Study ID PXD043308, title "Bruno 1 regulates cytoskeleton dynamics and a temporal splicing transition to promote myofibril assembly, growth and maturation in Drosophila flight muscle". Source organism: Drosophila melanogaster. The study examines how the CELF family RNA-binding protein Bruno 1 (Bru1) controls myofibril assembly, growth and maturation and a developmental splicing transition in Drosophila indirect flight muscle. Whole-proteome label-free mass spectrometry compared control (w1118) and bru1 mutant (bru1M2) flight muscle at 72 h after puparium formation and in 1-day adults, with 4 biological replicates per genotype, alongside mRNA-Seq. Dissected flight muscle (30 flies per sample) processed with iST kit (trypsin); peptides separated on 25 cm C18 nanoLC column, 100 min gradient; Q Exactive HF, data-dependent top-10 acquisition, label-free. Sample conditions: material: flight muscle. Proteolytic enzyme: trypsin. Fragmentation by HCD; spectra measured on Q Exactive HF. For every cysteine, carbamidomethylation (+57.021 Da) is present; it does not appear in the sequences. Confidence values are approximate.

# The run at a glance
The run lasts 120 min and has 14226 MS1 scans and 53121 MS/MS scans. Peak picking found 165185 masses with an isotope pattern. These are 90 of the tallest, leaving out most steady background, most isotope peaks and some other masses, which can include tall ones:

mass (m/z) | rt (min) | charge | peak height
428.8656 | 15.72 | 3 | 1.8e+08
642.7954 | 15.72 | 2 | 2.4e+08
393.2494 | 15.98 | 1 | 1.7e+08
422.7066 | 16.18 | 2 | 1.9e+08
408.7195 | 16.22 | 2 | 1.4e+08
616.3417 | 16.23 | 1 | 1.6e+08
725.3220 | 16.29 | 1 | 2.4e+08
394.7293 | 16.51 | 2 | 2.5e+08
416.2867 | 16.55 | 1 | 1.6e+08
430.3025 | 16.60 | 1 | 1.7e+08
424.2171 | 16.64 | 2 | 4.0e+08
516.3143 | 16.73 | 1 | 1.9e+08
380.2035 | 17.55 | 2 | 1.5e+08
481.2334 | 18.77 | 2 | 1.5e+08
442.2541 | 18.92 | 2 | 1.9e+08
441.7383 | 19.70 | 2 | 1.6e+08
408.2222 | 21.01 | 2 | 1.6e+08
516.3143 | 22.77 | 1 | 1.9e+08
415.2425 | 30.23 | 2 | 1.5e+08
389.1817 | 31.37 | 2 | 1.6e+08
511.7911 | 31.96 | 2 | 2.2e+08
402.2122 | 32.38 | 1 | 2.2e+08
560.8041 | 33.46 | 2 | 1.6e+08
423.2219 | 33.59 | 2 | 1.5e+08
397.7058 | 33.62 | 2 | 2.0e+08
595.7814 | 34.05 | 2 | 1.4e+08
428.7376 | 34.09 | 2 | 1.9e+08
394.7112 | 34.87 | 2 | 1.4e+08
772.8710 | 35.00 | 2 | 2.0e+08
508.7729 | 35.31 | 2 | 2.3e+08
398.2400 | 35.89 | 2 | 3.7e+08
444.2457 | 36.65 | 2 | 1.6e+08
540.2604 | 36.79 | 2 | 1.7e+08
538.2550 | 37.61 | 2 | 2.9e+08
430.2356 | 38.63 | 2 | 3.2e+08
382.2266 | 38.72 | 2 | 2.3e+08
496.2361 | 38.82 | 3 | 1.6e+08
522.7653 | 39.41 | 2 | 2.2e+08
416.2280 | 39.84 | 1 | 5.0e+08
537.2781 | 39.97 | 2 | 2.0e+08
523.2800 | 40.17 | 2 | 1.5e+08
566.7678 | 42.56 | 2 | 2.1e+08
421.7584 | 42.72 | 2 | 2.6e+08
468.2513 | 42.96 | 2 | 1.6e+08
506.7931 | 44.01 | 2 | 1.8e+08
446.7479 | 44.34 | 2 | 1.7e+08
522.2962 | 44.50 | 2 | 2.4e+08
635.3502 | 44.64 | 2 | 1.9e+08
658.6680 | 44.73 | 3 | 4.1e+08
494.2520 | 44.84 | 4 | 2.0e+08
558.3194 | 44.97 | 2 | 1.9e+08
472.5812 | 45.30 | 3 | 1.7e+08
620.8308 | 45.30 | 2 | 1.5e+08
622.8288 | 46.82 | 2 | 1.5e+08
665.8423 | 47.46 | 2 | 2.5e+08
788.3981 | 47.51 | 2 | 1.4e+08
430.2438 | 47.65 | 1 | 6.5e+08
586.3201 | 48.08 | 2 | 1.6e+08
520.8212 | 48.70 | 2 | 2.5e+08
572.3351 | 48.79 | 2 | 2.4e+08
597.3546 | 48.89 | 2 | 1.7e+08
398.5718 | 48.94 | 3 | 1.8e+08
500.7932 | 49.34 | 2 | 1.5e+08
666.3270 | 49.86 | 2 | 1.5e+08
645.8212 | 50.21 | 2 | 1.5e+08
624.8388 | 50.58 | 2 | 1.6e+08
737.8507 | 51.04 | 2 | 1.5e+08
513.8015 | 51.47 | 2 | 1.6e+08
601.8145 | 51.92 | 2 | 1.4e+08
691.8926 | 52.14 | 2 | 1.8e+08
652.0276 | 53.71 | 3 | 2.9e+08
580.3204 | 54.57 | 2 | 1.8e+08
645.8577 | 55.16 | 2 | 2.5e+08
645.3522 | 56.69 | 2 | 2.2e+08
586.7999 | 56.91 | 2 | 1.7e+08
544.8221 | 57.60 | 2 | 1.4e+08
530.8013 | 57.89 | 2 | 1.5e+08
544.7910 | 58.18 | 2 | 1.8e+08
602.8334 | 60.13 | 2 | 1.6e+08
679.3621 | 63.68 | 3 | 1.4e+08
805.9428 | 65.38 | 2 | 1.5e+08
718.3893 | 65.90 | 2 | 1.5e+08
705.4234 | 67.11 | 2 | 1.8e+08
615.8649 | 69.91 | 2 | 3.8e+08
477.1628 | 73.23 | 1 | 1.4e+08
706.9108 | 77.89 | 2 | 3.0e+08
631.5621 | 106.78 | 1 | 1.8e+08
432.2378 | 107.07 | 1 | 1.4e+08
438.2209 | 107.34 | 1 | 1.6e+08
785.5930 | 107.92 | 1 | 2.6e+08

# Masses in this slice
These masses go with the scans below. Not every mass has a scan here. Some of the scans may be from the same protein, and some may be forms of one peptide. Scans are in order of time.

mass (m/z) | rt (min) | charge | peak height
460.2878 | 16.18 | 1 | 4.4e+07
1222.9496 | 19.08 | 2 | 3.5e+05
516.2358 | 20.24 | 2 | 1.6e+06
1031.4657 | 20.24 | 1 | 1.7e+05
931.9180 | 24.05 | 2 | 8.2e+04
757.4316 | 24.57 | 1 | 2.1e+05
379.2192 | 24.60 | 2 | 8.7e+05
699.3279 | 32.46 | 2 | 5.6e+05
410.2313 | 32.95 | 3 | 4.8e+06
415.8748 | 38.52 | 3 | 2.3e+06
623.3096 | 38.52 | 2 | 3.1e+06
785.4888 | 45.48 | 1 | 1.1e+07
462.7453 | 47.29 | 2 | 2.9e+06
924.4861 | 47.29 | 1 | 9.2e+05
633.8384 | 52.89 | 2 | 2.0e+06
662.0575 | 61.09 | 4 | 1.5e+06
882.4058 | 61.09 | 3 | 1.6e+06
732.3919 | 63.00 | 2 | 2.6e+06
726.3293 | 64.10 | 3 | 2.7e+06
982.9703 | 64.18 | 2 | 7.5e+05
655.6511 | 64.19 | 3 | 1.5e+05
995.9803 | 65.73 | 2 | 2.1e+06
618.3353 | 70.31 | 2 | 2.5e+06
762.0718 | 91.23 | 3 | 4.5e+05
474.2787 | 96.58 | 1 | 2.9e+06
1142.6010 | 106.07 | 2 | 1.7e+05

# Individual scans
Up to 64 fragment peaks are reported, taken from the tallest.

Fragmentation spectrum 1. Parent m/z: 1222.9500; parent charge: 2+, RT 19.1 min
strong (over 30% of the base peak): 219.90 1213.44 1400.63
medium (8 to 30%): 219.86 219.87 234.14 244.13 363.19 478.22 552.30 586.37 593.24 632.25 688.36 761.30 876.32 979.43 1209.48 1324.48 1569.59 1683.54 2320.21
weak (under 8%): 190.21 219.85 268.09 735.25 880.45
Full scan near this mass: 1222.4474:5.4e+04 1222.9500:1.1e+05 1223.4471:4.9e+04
Peptide: none found

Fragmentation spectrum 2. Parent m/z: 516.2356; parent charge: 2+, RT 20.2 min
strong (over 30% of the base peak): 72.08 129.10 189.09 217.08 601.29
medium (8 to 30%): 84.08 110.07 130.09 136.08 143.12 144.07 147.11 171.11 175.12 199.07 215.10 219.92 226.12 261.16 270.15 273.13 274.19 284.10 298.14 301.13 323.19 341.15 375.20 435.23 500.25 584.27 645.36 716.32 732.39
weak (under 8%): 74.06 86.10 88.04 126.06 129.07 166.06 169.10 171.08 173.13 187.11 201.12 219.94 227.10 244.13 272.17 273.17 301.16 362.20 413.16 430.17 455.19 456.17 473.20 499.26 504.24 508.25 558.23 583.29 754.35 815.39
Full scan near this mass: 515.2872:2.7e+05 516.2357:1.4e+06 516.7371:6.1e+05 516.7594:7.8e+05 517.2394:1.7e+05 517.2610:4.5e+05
Peptide: DTVDPENNK, confident, 99%
From: Chitinase-like protein Idgf4 (Idgf4, Q9W303)
Assignments: immonium V = 72.08, immonium T = 74.06, immonium K-NH3 = 84.08, a1 = 88.04, y1-H2O = 129.10, y1-NH3 = 130.09, y1 = 147.11, TV-CO internal = 173.13, VD-CO internal = 187.11, a2 = 189.09, b2-H2O = 199.07, TV internal = 201.12, VD internal = 215.10, b2 = 217.08, PE internal = 227.10, y2-NH3 = 244.13, y2 = 261.16, b3-H2O = 298.14, PEN internal = 341.15, y3 = 375.20, b4-H2O = 413.16, PENN internal = 455.19, DPEN internal = 456.17, y4 = 504.24, y5-H2O = 583.29, y5-NH3 = 584.27, y5 = 601.29, y6 = 716.32, y7 = 815.39
Looks chimeric with: YHEQLTNK/2 at m/z 516.76, with b2 = 301.13, y3 = 362.20, b3 = 430.17, b4 = 558.23, y6 = 732.39

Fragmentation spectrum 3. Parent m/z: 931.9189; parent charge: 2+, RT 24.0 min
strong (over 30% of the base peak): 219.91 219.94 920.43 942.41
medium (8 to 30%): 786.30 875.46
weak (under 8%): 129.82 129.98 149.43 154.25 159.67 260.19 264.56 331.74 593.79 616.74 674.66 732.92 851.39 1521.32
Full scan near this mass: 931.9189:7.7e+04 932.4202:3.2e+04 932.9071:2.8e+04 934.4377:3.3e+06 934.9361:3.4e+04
Peptide: no reliable match

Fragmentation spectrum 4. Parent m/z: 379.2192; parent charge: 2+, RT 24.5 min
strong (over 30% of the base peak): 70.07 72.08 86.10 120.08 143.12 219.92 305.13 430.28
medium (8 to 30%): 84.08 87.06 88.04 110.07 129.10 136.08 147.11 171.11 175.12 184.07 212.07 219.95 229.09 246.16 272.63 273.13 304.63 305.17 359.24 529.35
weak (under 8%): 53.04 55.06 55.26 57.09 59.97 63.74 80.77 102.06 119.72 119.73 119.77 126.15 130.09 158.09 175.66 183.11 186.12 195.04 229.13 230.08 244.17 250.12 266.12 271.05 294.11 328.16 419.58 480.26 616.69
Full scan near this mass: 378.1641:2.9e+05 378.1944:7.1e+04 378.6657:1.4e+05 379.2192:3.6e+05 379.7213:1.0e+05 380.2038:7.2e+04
Peptide: NNVALAR, confident, 99%
From: ATP-dependent RNA helicase bel (bel, Q9VHP0)
Assignments: immonium V = 72.08, immonium L/I = 86.10, a1 = 87.06, y1-NH3 = 158.09, y1 = 175.12, b2-NH3 = 212.07, b2 = 229.09, y2-NH3 = 229.13, y2 = 246.16, b3 = 328.16, y3 = 359.24, y4 = 430.28, y5 = 529.35

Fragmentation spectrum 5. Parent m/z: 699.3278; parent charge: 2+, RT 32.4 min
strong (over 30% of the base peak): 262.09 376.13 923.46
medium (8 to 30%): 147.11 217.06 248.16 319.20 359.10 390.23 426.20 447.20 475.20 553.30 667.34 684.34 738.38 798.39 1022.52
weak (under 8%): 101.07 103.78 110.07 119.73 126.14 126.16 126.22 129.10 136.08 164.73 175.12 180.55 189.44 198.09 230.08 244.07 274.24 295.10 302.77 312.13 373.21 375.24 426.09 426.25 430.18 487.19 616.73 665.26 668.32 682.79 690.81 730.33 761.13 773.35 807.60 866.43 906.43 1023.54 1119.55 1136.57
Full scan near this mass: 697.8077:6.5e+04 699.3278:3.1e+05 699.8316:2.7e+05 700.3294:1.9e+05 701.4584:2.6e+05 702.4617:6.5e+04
Peptide: M[Oxidation]NNVGQANYAATK, confident, 99%
From: CG3603-PA (CG3603, B4F631)
Assignments: immonium Q = 101.07, y1-H2O = 129.10, immonium Y = 136.08, y1 = 147.11, b2-CH4SO = 198.09, b2-H2O = 244.07, y2 = 248.16, b2 = 262.09, b3-CH4SO = 312.13, y3 = 319.20, b3-NH3 = 359.10, y4-NH3 = 373.21, b3 = 376.13, y4 = 390.23, a4 = 447.20, b4 = 475.20, y5 = 553.30, y6 = 667.34, precursor-NH3++ = 690.81, y7 = 738.38, y9-NH3 = 906.43, y9 = 923.46, y10 = 1022.52, y11-NH3 = 1119.55, y11 = 1136.57

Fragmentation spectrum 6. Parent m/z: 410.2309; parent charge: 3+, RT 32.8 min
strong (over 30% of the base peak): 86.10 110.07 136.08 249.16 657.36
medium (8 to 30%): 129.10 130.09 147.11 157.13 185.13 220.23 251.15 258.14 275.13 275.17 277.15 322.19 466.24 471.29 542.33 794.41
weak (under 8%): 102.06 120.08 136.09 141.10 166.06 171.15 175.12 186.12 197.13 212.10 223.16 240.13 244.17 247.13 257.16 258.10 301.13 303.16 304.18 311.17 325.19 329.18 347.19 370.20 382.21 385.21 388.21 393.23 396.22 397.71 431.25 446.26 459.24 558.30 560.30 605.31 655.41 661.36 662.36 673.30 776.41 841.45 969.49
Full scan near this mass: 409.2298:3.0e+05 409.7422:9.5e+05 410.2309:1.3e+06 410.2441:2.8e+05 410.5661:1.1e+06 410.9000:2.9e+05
Peptide: not identified

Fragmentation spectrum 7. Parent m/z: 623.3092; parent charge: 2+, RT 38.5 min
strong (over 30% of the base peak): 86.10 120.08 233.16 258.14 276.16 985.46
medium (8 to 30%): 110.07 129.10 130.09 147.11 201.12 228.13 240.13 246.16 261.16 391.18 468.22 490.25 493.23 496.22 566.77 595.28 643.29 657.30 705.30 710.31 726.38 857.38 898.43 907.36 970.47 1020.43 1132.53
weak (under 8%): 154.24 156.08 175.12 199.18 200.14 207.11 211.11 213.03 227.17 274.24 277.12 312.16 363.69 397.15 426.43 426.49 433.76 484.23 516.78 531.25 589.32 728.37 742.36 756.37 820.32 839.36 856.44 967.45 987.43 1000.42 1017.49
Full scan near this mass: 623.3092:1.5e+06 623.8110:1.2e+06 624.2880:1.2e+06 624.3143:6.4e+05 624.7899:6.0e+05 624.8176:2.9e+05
Peptide: IFSGDHVVDEK, confident, 99%
From: Chitinase-like protein Idgf4 (Idgf4, Q9W303)
Assignments: immonium L/I = 86.10, immonium H = 110.07, immonium F = 120.08, y1-H2O = 129.10, y1-NH3 = 130.09, y1 = 147.11, a2 = 233.16, y2-H2O = 258.14, b2 = 261.16, y2 = 276.16, y6++ = 363.69, y3 = 391.18, SGDH internal = 397.15, y9-H2O++ = 484.23, y4 = 490.25, y9++ = 493.23, y10++ = 566.77, y5 = 589.32, b6 = 657.30, y6 = 726.38, a7 = 728.37, b7 = 756.37, y8 = 898.43, y9-H2O = 967.45, b9 = 970.47, y9 = 985.46, y10 = 1132.53

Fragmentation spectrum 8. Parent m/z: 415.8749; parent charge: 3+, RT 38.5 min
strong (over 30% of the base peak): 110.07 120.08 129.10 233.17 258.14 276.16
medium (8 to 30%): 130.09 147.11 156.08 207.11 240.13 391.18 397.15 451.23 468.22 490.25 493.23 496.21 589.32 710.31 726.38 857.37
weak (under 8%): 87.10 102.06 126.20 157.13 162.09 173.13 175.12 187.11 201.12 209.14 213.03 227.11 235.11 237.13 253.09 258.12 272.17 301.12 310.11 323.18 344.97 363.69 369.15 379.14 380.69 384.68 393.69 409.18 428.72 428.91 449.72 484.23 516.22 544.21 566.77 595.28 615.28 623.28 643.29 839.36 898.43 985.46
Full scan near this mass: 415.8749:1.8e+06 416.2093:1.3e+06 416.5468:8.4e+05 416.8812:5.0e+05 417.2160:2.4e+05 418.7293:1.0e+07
Same neutral mass as scan 7, at another charge and at about the same time. Recurring here: scan 7's y4, y5, y6, y6++, y8, y9, y9++ and y10++.
Peptide: IFSGDHVVDEK, confident, 99%
From: Chitinase-like protein Idgf4 (Idgf4, Q9W303)
Assignments: immonium E = 102.06, immonium H = 110.07, immonium F = 120.08, y1-H2O = 129.10, y1-NH3 = 130.09, y1 = 147.11, FS-CO internal = 207.11, HV-CO internal = 209.14, a2 = 233.17, FS internal = 235.11, HV internal = 237.13, DH internal = 253.09, y2-H2O = 258.14, y2 = 276.16, GDH internal = 310.11, y6++ = 363.69, y3 = 391.18, SGDH internal = 397.15, GDHV internal = 409.18, y8++ = 449.72, DHVV internal = 451.23, y9-H2O++ = 484.23, y4 = 490.25, y9++ = 493.23, y10++ = 566.77, y5 = 589.32, y6 = 726.38, y8 = 898.43, y9 = 985.46

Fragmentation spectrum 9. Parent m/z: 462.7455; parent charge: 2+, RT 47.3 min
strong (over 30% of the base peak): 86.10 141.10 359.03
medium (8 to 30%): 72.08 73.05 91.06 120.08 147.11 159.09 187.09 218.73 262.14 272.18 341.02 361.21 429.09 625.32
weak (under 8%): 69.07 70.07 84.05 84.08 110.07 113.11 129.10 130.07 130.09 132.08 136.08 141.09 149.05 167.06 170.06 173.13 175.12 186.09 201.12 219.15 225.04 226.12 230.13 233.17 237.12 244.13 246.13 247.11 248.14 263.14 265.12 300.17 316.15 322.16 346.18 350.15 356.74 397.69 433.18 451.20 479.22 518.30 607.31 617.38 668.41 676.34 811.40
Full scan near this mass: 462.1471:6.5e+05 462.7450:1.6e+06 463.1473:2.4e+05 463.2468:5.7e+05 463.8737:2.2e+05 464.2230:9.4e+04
Peptide: IWYTVDK, confident, 98%
From: NADH-cytochrome b5 reductase (Dmel\CG5946, X2JGK6)
Assignments: immonium V = 72.08, immonium K-NH3 = 84.08, immonium L/I = 86.10, y1-H2O = 129.10, y1-NH3 = 130.09, immonium Y = 136.08, y1 = 147.11, immonium W = 159.09, TV-CO internal = 173.13, TV internal = 201.12, YT-CO internal = 237.12, y2-H2O = 244.13, YT-H2O internal = 247.11, y2 = 262.14, YT internal = 265.12, a2 = 272.18, b2 = 300.17, TVD internal = 316.15, WY-CO internal = 322.16, WY internal = 350.15, y3 = 361.21, y6-NH3++ = 397.69, WYT-H2O internal = 433.18, WYT internal = 451.20, YTVD internal = 479.22, y5-H2O = 607.31, y5 = 625.32, y6 = 811.40

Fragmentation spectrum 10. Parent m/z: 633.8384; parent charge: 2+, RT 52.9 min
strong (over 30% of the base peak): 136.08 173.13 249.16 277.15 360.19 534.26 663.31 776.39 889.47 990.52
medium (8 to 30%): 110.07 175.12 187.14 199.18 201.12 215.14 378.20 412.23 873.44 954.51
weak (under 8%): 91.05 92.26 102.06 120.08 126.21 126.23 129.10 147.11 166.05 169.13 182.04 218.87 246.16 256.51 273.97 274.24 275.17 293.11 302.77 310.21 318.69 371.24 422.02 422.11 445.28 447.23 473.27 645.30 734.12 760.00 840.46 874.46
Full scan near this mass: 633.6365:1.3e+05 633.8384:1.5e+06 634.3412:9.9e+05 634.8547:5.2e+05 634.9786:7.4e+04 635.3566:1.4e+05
Peptide: YLTLLESSNAR, confident, 99%
From: Chitinase-like protein Idgf4 (Idgf4, Q9W303)
Assignments: immonium E = 102.06, immonium Y = 136.08, y1 = 175.12, LT-CO internal = 187.14, LT internal = 215.14, y2 = 246.16, a2 = 249.16, b2 = 277.15, b3-H2O = 360.19, b3 = 378.20, y4 = 447.23, b4-H2O = 473.27, y5 = 534.26, y6-H2O = 645.30, y6 = 663.31, y7 = 776.39, y8 = 889.47, y9 = 990.52
Looks chimeric with: SLLNDITVHAGK/2 at m/z 634.35, with y1 = 147.11, b2 = 201.12, y3 = 275.17, y4 = 412.23, y8 = 840.46, y9 = 954.51

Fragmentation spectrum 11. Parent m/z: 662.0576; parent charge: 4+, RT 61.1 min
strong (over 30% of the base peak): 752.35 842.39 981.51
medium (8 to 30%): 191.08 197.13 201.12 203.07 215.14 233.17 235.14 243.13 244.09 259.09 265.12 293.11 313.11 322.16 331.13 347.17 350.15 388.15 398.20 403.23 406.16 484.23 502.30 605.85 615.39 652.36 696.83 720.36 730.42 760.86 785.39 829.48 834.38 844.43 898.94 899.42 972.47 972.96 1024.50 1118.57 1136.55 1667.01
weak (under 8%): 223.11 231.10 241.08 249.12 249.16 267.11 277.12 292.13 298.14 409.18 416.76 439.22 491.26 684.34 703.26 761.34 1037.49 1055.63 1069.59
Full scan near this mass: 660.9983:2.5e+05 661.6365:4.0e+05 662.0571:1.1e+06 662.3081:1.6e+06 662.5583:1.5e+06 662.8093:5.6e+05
Peptide: GADSLEEFLYQCNHPVTSIHGDR, confident, 99%
From: ATP-dependent RNA helicase bel (bel, Q9VHP0)
Assignments: PV internal = 197.13, SL internal = 201.12, DS internal = 203.07, LE-CO internal = 215.14, EE-CO internal = 231.10, EE-H2O internal = 241.08, LE internal = 243.13, b3 = 244.09, EF-CO internal = 249.12, EE internal = 259.09, EF internal = 277.12, YQ internal = 292.13, b4-H2O = 313.11, b4 = 331.13, y3 = 347.17, EEF-H2O internal = 388.15, EEF internal = 406.16, y4 = 484.23, y9++ = 491.26, y6 = 684.34, y12++ = 696.83, y13-NH3++ = 752.35, y13++ = 760.86, y7 = 785.39, y14++ = 842.39, y15++ = 898.94, y16++ = 972.47, y16++ iso1 = 972.96, y9 = 981.51, y10 = 1118.57

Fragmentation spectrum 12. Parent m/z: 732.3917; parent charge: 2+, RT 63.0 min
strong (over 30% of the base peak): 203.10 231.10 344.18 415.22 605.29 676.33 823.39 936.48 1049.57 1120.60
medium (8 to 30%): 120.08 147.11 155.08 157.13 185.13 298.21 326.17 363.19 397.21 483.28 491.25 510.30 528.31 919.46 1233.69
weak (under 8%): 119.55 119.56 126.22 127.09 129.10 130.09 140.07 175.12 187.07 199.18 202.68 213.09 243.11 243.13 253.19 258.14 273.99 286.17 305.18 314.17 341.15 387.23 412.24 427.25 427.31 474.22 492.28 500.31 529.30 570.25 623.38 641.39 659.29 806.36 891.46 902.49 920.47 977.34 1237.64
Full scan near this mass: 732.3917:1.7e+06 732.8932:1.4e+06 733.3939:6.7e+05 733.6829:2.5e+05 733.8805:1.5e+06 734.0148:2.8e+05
Peptide: TELALLFANQSEK, confident, 99%
From: NADH-cytochrome b5 reductase (Dmel\CG5946, X2JGK6)
Assignments: immonium F = 120.08, y1-H2O = 129.10, y1-NH3 = 130.09, y1 = 147.11, LA-CO internal = 157.13, LA internal = 185.13, a2 = 203.10, b2-H2O = 213.09, b2 = 231.10, NQ internal = 243.11, EL internal = 243.13, y2-H2O = 258.14, LAL internal = 298.21, ELA internal = 314.17, b3-H2O = 326.17, b3 = 344.18, y3 = 363.19, b4-H2O = 397.21, b4 = 415.22, y4-NH3 = 474.22, y4 = 491.25, a5 = 500.31, b5 = 528.31, y5 = 605.29, b6-H2O = 623.38, b6 = 641.39, y6 = 676.33, y7-NH3 = 806.36, y7 = 823.39, y8-NH3 = 919.46, y8 = 936.48, y9 = 1049.57, y10 = 1120.60, y11 = 1233.69

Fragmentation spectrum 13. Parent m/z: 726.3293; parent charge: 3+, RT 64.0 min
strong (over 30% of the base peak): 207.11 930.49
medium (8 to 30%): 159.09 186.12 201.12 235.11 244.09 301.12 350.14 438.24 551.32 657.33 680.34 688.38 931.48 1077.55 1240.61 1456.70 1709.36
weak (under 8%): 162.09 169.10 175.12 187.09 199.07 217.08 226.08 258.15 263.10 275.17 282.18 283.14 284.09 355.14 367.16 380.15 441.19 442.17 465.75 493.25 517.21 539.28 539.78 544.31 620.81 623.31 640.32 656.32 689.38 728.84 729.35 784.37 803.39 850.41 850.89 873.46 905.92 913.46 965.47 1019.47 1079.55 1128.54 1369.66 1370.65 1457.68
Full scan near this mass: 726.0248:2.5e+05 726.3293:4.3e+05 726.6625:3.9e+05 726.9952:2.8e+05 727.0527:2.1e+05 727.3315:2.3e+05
Peptide: SFDQGWSEYFGGQHLYQK, confident, 99%
From: NADH-ubiquinone oxidoreductase chain 5 (mt:ND5, P18932)
Assignments: immonium W = 159.09, SE-H2O internal = 199.07, a2 = 207.11, SE internal = 217.08, b2 = 235.11, y2-NH3 = 258.15, FD internal = 263.10, y2 = 275.17, DQG internal = 301.12, b3 = 350.14, SEY internal = 380.15, y3 = 438.24, y8++ = 465.75, b5-H2O = 517.21, y9++ = 539.28, y9++ iso1 = 539.78, y4 = 551.32, y10++ = 620.81, y5 = 688.38, y12++ = 728.84, y14++ = 850.41, y7 = 873.46, y15-NH3++ = 905.92, y8-NH3 = 913.46, y8 = 930.49, y9 = 1077.55, y10 = 1240.61, y11 = 1369.66, y12 = 1456.70

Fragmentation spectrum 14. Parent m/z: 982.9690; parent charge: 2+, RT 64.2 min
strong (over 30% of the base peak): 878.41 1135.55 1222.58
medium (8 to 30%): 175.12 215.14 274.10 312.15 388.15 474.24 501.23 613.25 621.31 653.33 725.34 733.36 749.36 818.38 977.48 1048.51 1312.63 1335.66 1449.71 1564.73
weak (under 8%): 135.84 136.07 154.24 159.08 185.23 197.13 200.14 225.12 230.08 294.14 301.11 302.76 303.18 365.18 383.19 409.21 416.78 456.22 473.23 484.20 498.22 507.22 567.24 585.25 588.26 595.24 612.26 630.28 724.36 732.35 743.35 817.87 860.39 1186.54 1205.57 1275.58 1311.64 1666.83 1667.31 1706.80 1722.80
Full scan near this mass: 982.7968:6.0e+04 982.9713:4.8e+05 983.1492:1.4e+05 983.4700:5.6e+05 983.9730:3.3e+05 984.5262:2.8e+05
Peptide: EISADNISSAVEQFGNQR, confident, 99%
From: GEO07882p1 (dHYPK, Q9VFN9)
Assignments: SA internal = 159.08, y1 = 175.12, a2 = 215.14, b2-H2O = 225.12, DN internal = 230.08, SAD internal = 274.10, ADN internal = 301.11, y2 = 303.18, b3-H2O = 312.15, b4-H2O = 383.19, SADN internal = 388.15, y4 = 474.24, b5-H2O = 498.22, b6-H2O = 612.26, b6-NH3 = 613.25, y5 = 621.31, b6 = 630.28, y6-NH3 = 732.35, b7 = 743.35, y6 = 749.36, y15++ = 818.38, y7-H2O = 860.39, y7 = 878.41, y8 = 977.48, y9 = 1048.51, y10 = 1135.55, y11-NH3 = 1205.57, y11 = 1222.58, y12 = 1335.66, y13 = 1449.71, y14 = 1564.73, y16 = 1722.80

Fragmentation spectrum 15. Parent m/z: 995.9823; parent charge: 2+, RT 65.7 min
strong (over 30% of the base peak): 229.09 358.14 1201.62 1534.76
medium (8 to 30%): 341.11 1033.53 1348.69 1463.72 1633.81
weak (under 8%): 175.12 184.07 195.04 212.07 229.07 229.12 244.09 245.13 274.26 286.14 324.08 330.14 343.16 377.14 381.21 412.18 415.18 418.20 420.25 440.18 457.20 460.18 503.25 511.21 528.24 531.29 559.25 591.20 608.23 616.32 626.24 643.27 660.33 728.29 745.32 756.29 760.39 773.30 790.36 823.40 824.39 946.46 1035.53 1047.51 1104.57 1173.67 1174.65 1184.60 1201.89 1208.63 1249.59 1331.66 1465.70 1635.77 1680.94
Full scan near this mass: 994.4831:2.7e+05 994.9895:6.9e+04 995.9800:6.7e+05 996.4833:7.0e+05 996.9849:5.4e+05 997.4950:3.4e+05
Peptide: NNEVADFPAPIYELNER, confident, 99%
From: Chitinase-like protein Idgf4 (Idgf4, Q9W303)
Assignments: y1 = 175.12, b2-NH3 = 212.07, b2 = 229.09, EV internal = 229.12, NE internal = 244.09, FP internal = 245.13, VAD internal = 286.14, a3 = 330.14, b3-NH3 = 341.11, NEV internal = 343.16, b3 = 358.14, EVAD internal = 415.18, y3 = 418.20, b4-NH3 = 440.18, b4 = 457.20, PIYE internal = 503.25, b5-NH3 = 511.21, b5 = 528.24, y4 = 531.29, b6-NH3 = 626.24, b6 = 643.27, y5 = 660.33, b7-NH3 = 773.30, y6 = 823.40, y8 = 1033.53, y9 = 1104.57, y10-NH3 = 1184.60, y10 = 1201.62, y11-NH3 = 1331.66, y11 = 1348.69, y12 = 1463.72, y13 = 1534.76, y14 = 1633.81

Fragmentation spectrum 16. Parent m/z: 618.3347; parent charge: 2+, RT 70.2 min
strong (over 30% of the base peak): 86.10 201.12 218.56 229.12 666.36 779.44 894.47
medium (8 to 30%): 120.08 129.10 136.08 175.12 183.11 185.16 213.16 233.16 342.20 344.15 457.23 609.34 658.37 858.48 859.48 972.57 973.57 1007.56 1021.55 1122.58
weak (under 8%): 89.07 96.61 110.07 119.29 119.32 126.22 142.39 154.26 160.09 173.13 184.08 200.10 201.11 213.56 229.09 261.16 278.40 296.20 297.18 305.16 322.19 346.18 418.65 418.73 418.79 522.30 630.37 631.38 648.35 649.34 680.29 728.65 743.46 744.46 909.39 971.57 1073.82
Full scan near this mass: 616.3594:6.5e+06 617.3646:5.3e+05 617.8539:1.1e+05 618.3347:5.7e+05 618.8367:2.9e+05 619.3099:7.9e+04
Peptide: LDLDLGSSLFR, confident, 99%
From: Chitinase-like protein Idgf4 (Idgf4, Q9W303)
Assignments: immonium L/I = 86.10, immonium F = 120.08, y1 = 175.12, a2 = 201.12, b2 = 229.12, LF-CO internal = 233.16, LF internal = 261.16, y2-NH3 = 305.16, y2 = 322.19, b3 = 342.20, DLD internal = 344.15, b4 = 457.23, y4 = 522.30, y5 = 609.34, y6-H2O = 648.35, y6 = 666.36, y7 = 779.44, y8 = 894.47, y9 = 1007.56, y10 = 1122.58

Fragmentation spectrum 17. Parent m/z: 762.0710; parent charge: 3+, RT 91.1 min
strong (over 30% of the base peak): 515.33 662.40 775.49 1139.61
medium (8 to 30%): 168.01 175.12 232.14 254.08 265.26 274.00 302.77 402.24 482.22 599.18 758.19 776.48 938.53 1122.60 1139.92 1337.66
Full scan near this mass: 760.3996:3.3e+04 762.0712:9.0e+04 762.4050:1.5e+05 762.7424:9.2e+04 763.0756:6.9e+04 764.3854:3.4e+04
Peptide: QIQELASDFLSNYIFLAVGR, fairly confident, 90%
From: ATP-dependent RNA helicase bel (bel, Q9VHP0)
Assignments: y1 = 175.12, y2 = 232.14, y4 = 402.24, b4-NH3 = 482.22, y5 = 515.33, y6 = 662.40, y8 = 938.53, y10 = 1139.61

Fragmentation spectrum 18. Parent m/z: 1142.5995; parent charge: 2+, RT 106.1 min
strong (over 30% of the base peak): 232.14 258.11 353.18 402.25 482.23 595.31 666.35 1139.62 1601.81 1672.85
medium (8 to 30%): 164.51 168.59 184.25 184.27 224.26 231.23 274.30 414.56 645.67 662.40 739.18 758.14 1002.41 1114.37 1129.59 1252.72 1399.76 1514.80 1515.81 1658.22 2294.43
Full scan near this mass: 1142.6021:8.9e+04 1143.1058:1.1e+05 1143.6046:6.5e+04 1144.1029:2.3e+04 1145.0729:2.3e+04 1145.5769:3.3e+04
Same neutral mass as scan 17, at another charge, but 15 min later. Shared peaks include scan 17's y2, y4, y6 and y10.
Peptide: QIQELASDFLSNYIFLAVGR, fairly confident, 90%
From: ATP-dependent RNA helicase bel (bel, Q9VHP0)
Assignments: y2 = 232.14, QE internal = 258.11, b3-NH3 = 353.18, y4 = 402.25, b4-NH3 = 482.23, b5-NH3 = 595.31, y6 = 662.40, b6-NH3 = 666.35, y10 = 1139.62, y11 = 1252.72, y12 = 1399.76, y13 = 1514.80, y13 iso1 = 1515.81, y14 = 1601.81, y15 = 1672.85

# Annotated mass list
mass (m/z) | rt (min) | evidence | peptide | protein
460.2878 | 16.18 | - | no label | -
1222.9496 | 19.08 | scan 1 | no label | -
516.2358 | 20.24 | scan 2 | DTVDPENNK | Idgf4
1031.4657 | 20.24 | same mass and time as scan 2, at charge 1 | DTVDPENNK | Idgf4
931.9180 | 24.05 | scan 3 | no label | -
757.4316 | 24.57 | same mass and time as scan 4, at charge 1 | NNVALAR | bel
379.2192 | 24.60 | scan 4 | NNVALAR | bel
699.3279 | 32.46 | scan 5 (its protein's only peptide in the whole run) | M[Oxidation]NNVGQANYAATK | CG3603-PA (B4F631) (rests on one peptide)
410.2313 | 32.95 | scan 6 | no label | -
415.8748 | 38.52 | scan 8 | IFSGDHVVDEK | Idgf4
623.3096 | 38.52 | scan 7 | IFSGDHVVDEK | Idgf4
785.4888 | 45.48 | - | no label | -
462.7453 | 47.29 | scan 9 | IWYTVDK | NADH-cytochrome b5 reductase (X2JGK6)
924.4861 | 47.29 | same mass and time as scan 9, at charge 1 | IWYTVDK | NADH-cytochrome b5 reductase (X2JGK6)
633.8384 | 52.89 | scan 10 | YLTLLESSNAR | Idgf4
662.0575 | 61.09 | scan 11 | GADSLEEFLYQCNHPVTSIHGDR | bel
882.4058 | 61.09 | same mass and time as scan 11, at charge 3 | GADSLEEFLYQCNHPVTSIHGDR | bel
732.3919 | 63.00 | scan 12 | TELALLFANQSEK | NADH-cytochrome b5 reductase (X2JGK6)
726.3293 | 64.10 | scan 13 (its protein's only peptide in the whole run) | SFDQGWSEYFGGQHLYQK | mt:ND5 (rests on one peptide)
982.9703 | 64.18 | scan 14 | EISADNISSAVEQFGNQR | dHYPK
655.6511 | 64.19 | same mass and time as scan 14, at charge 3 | EISADNISSAVEQFGNQR | dHYPK
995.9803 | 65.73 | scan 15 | NNEVADFPAPIYELNER | Idgf4
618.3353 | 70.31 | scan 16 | LDLDLGSSLFR | Idgf4
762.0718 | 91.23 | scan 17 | QIQELASDFLSNYIFLAVGR | bel
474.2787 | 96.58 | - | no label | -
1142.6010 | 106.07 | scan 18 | QIQELASDFLSNYIFLAVGR | bel

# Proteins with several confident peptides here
- Scans 2, 7, 8, 10, 15 and 16: 5 peptides of Chitinase-like protein Idgf4 (Idgf4, Q9W303). These scans cover residues 80-90, 113-132, 179-189 and 254-270 of its 442 residues.
- Scans 4, 11, 17 and 18: 3 peptides of ATP-dependent RNA helicase bel (bel, Q9VHP0). These scans cover residues 308-314, 500-519 and 571-593 of its 798 residues.
- Scans 9 and 12: 2 peptides of NADH-cytochrome b5 reductase (Dmel\CG5946, X2JGK6). These scans cover residues 217-229 and 250-256 of its 330 residues.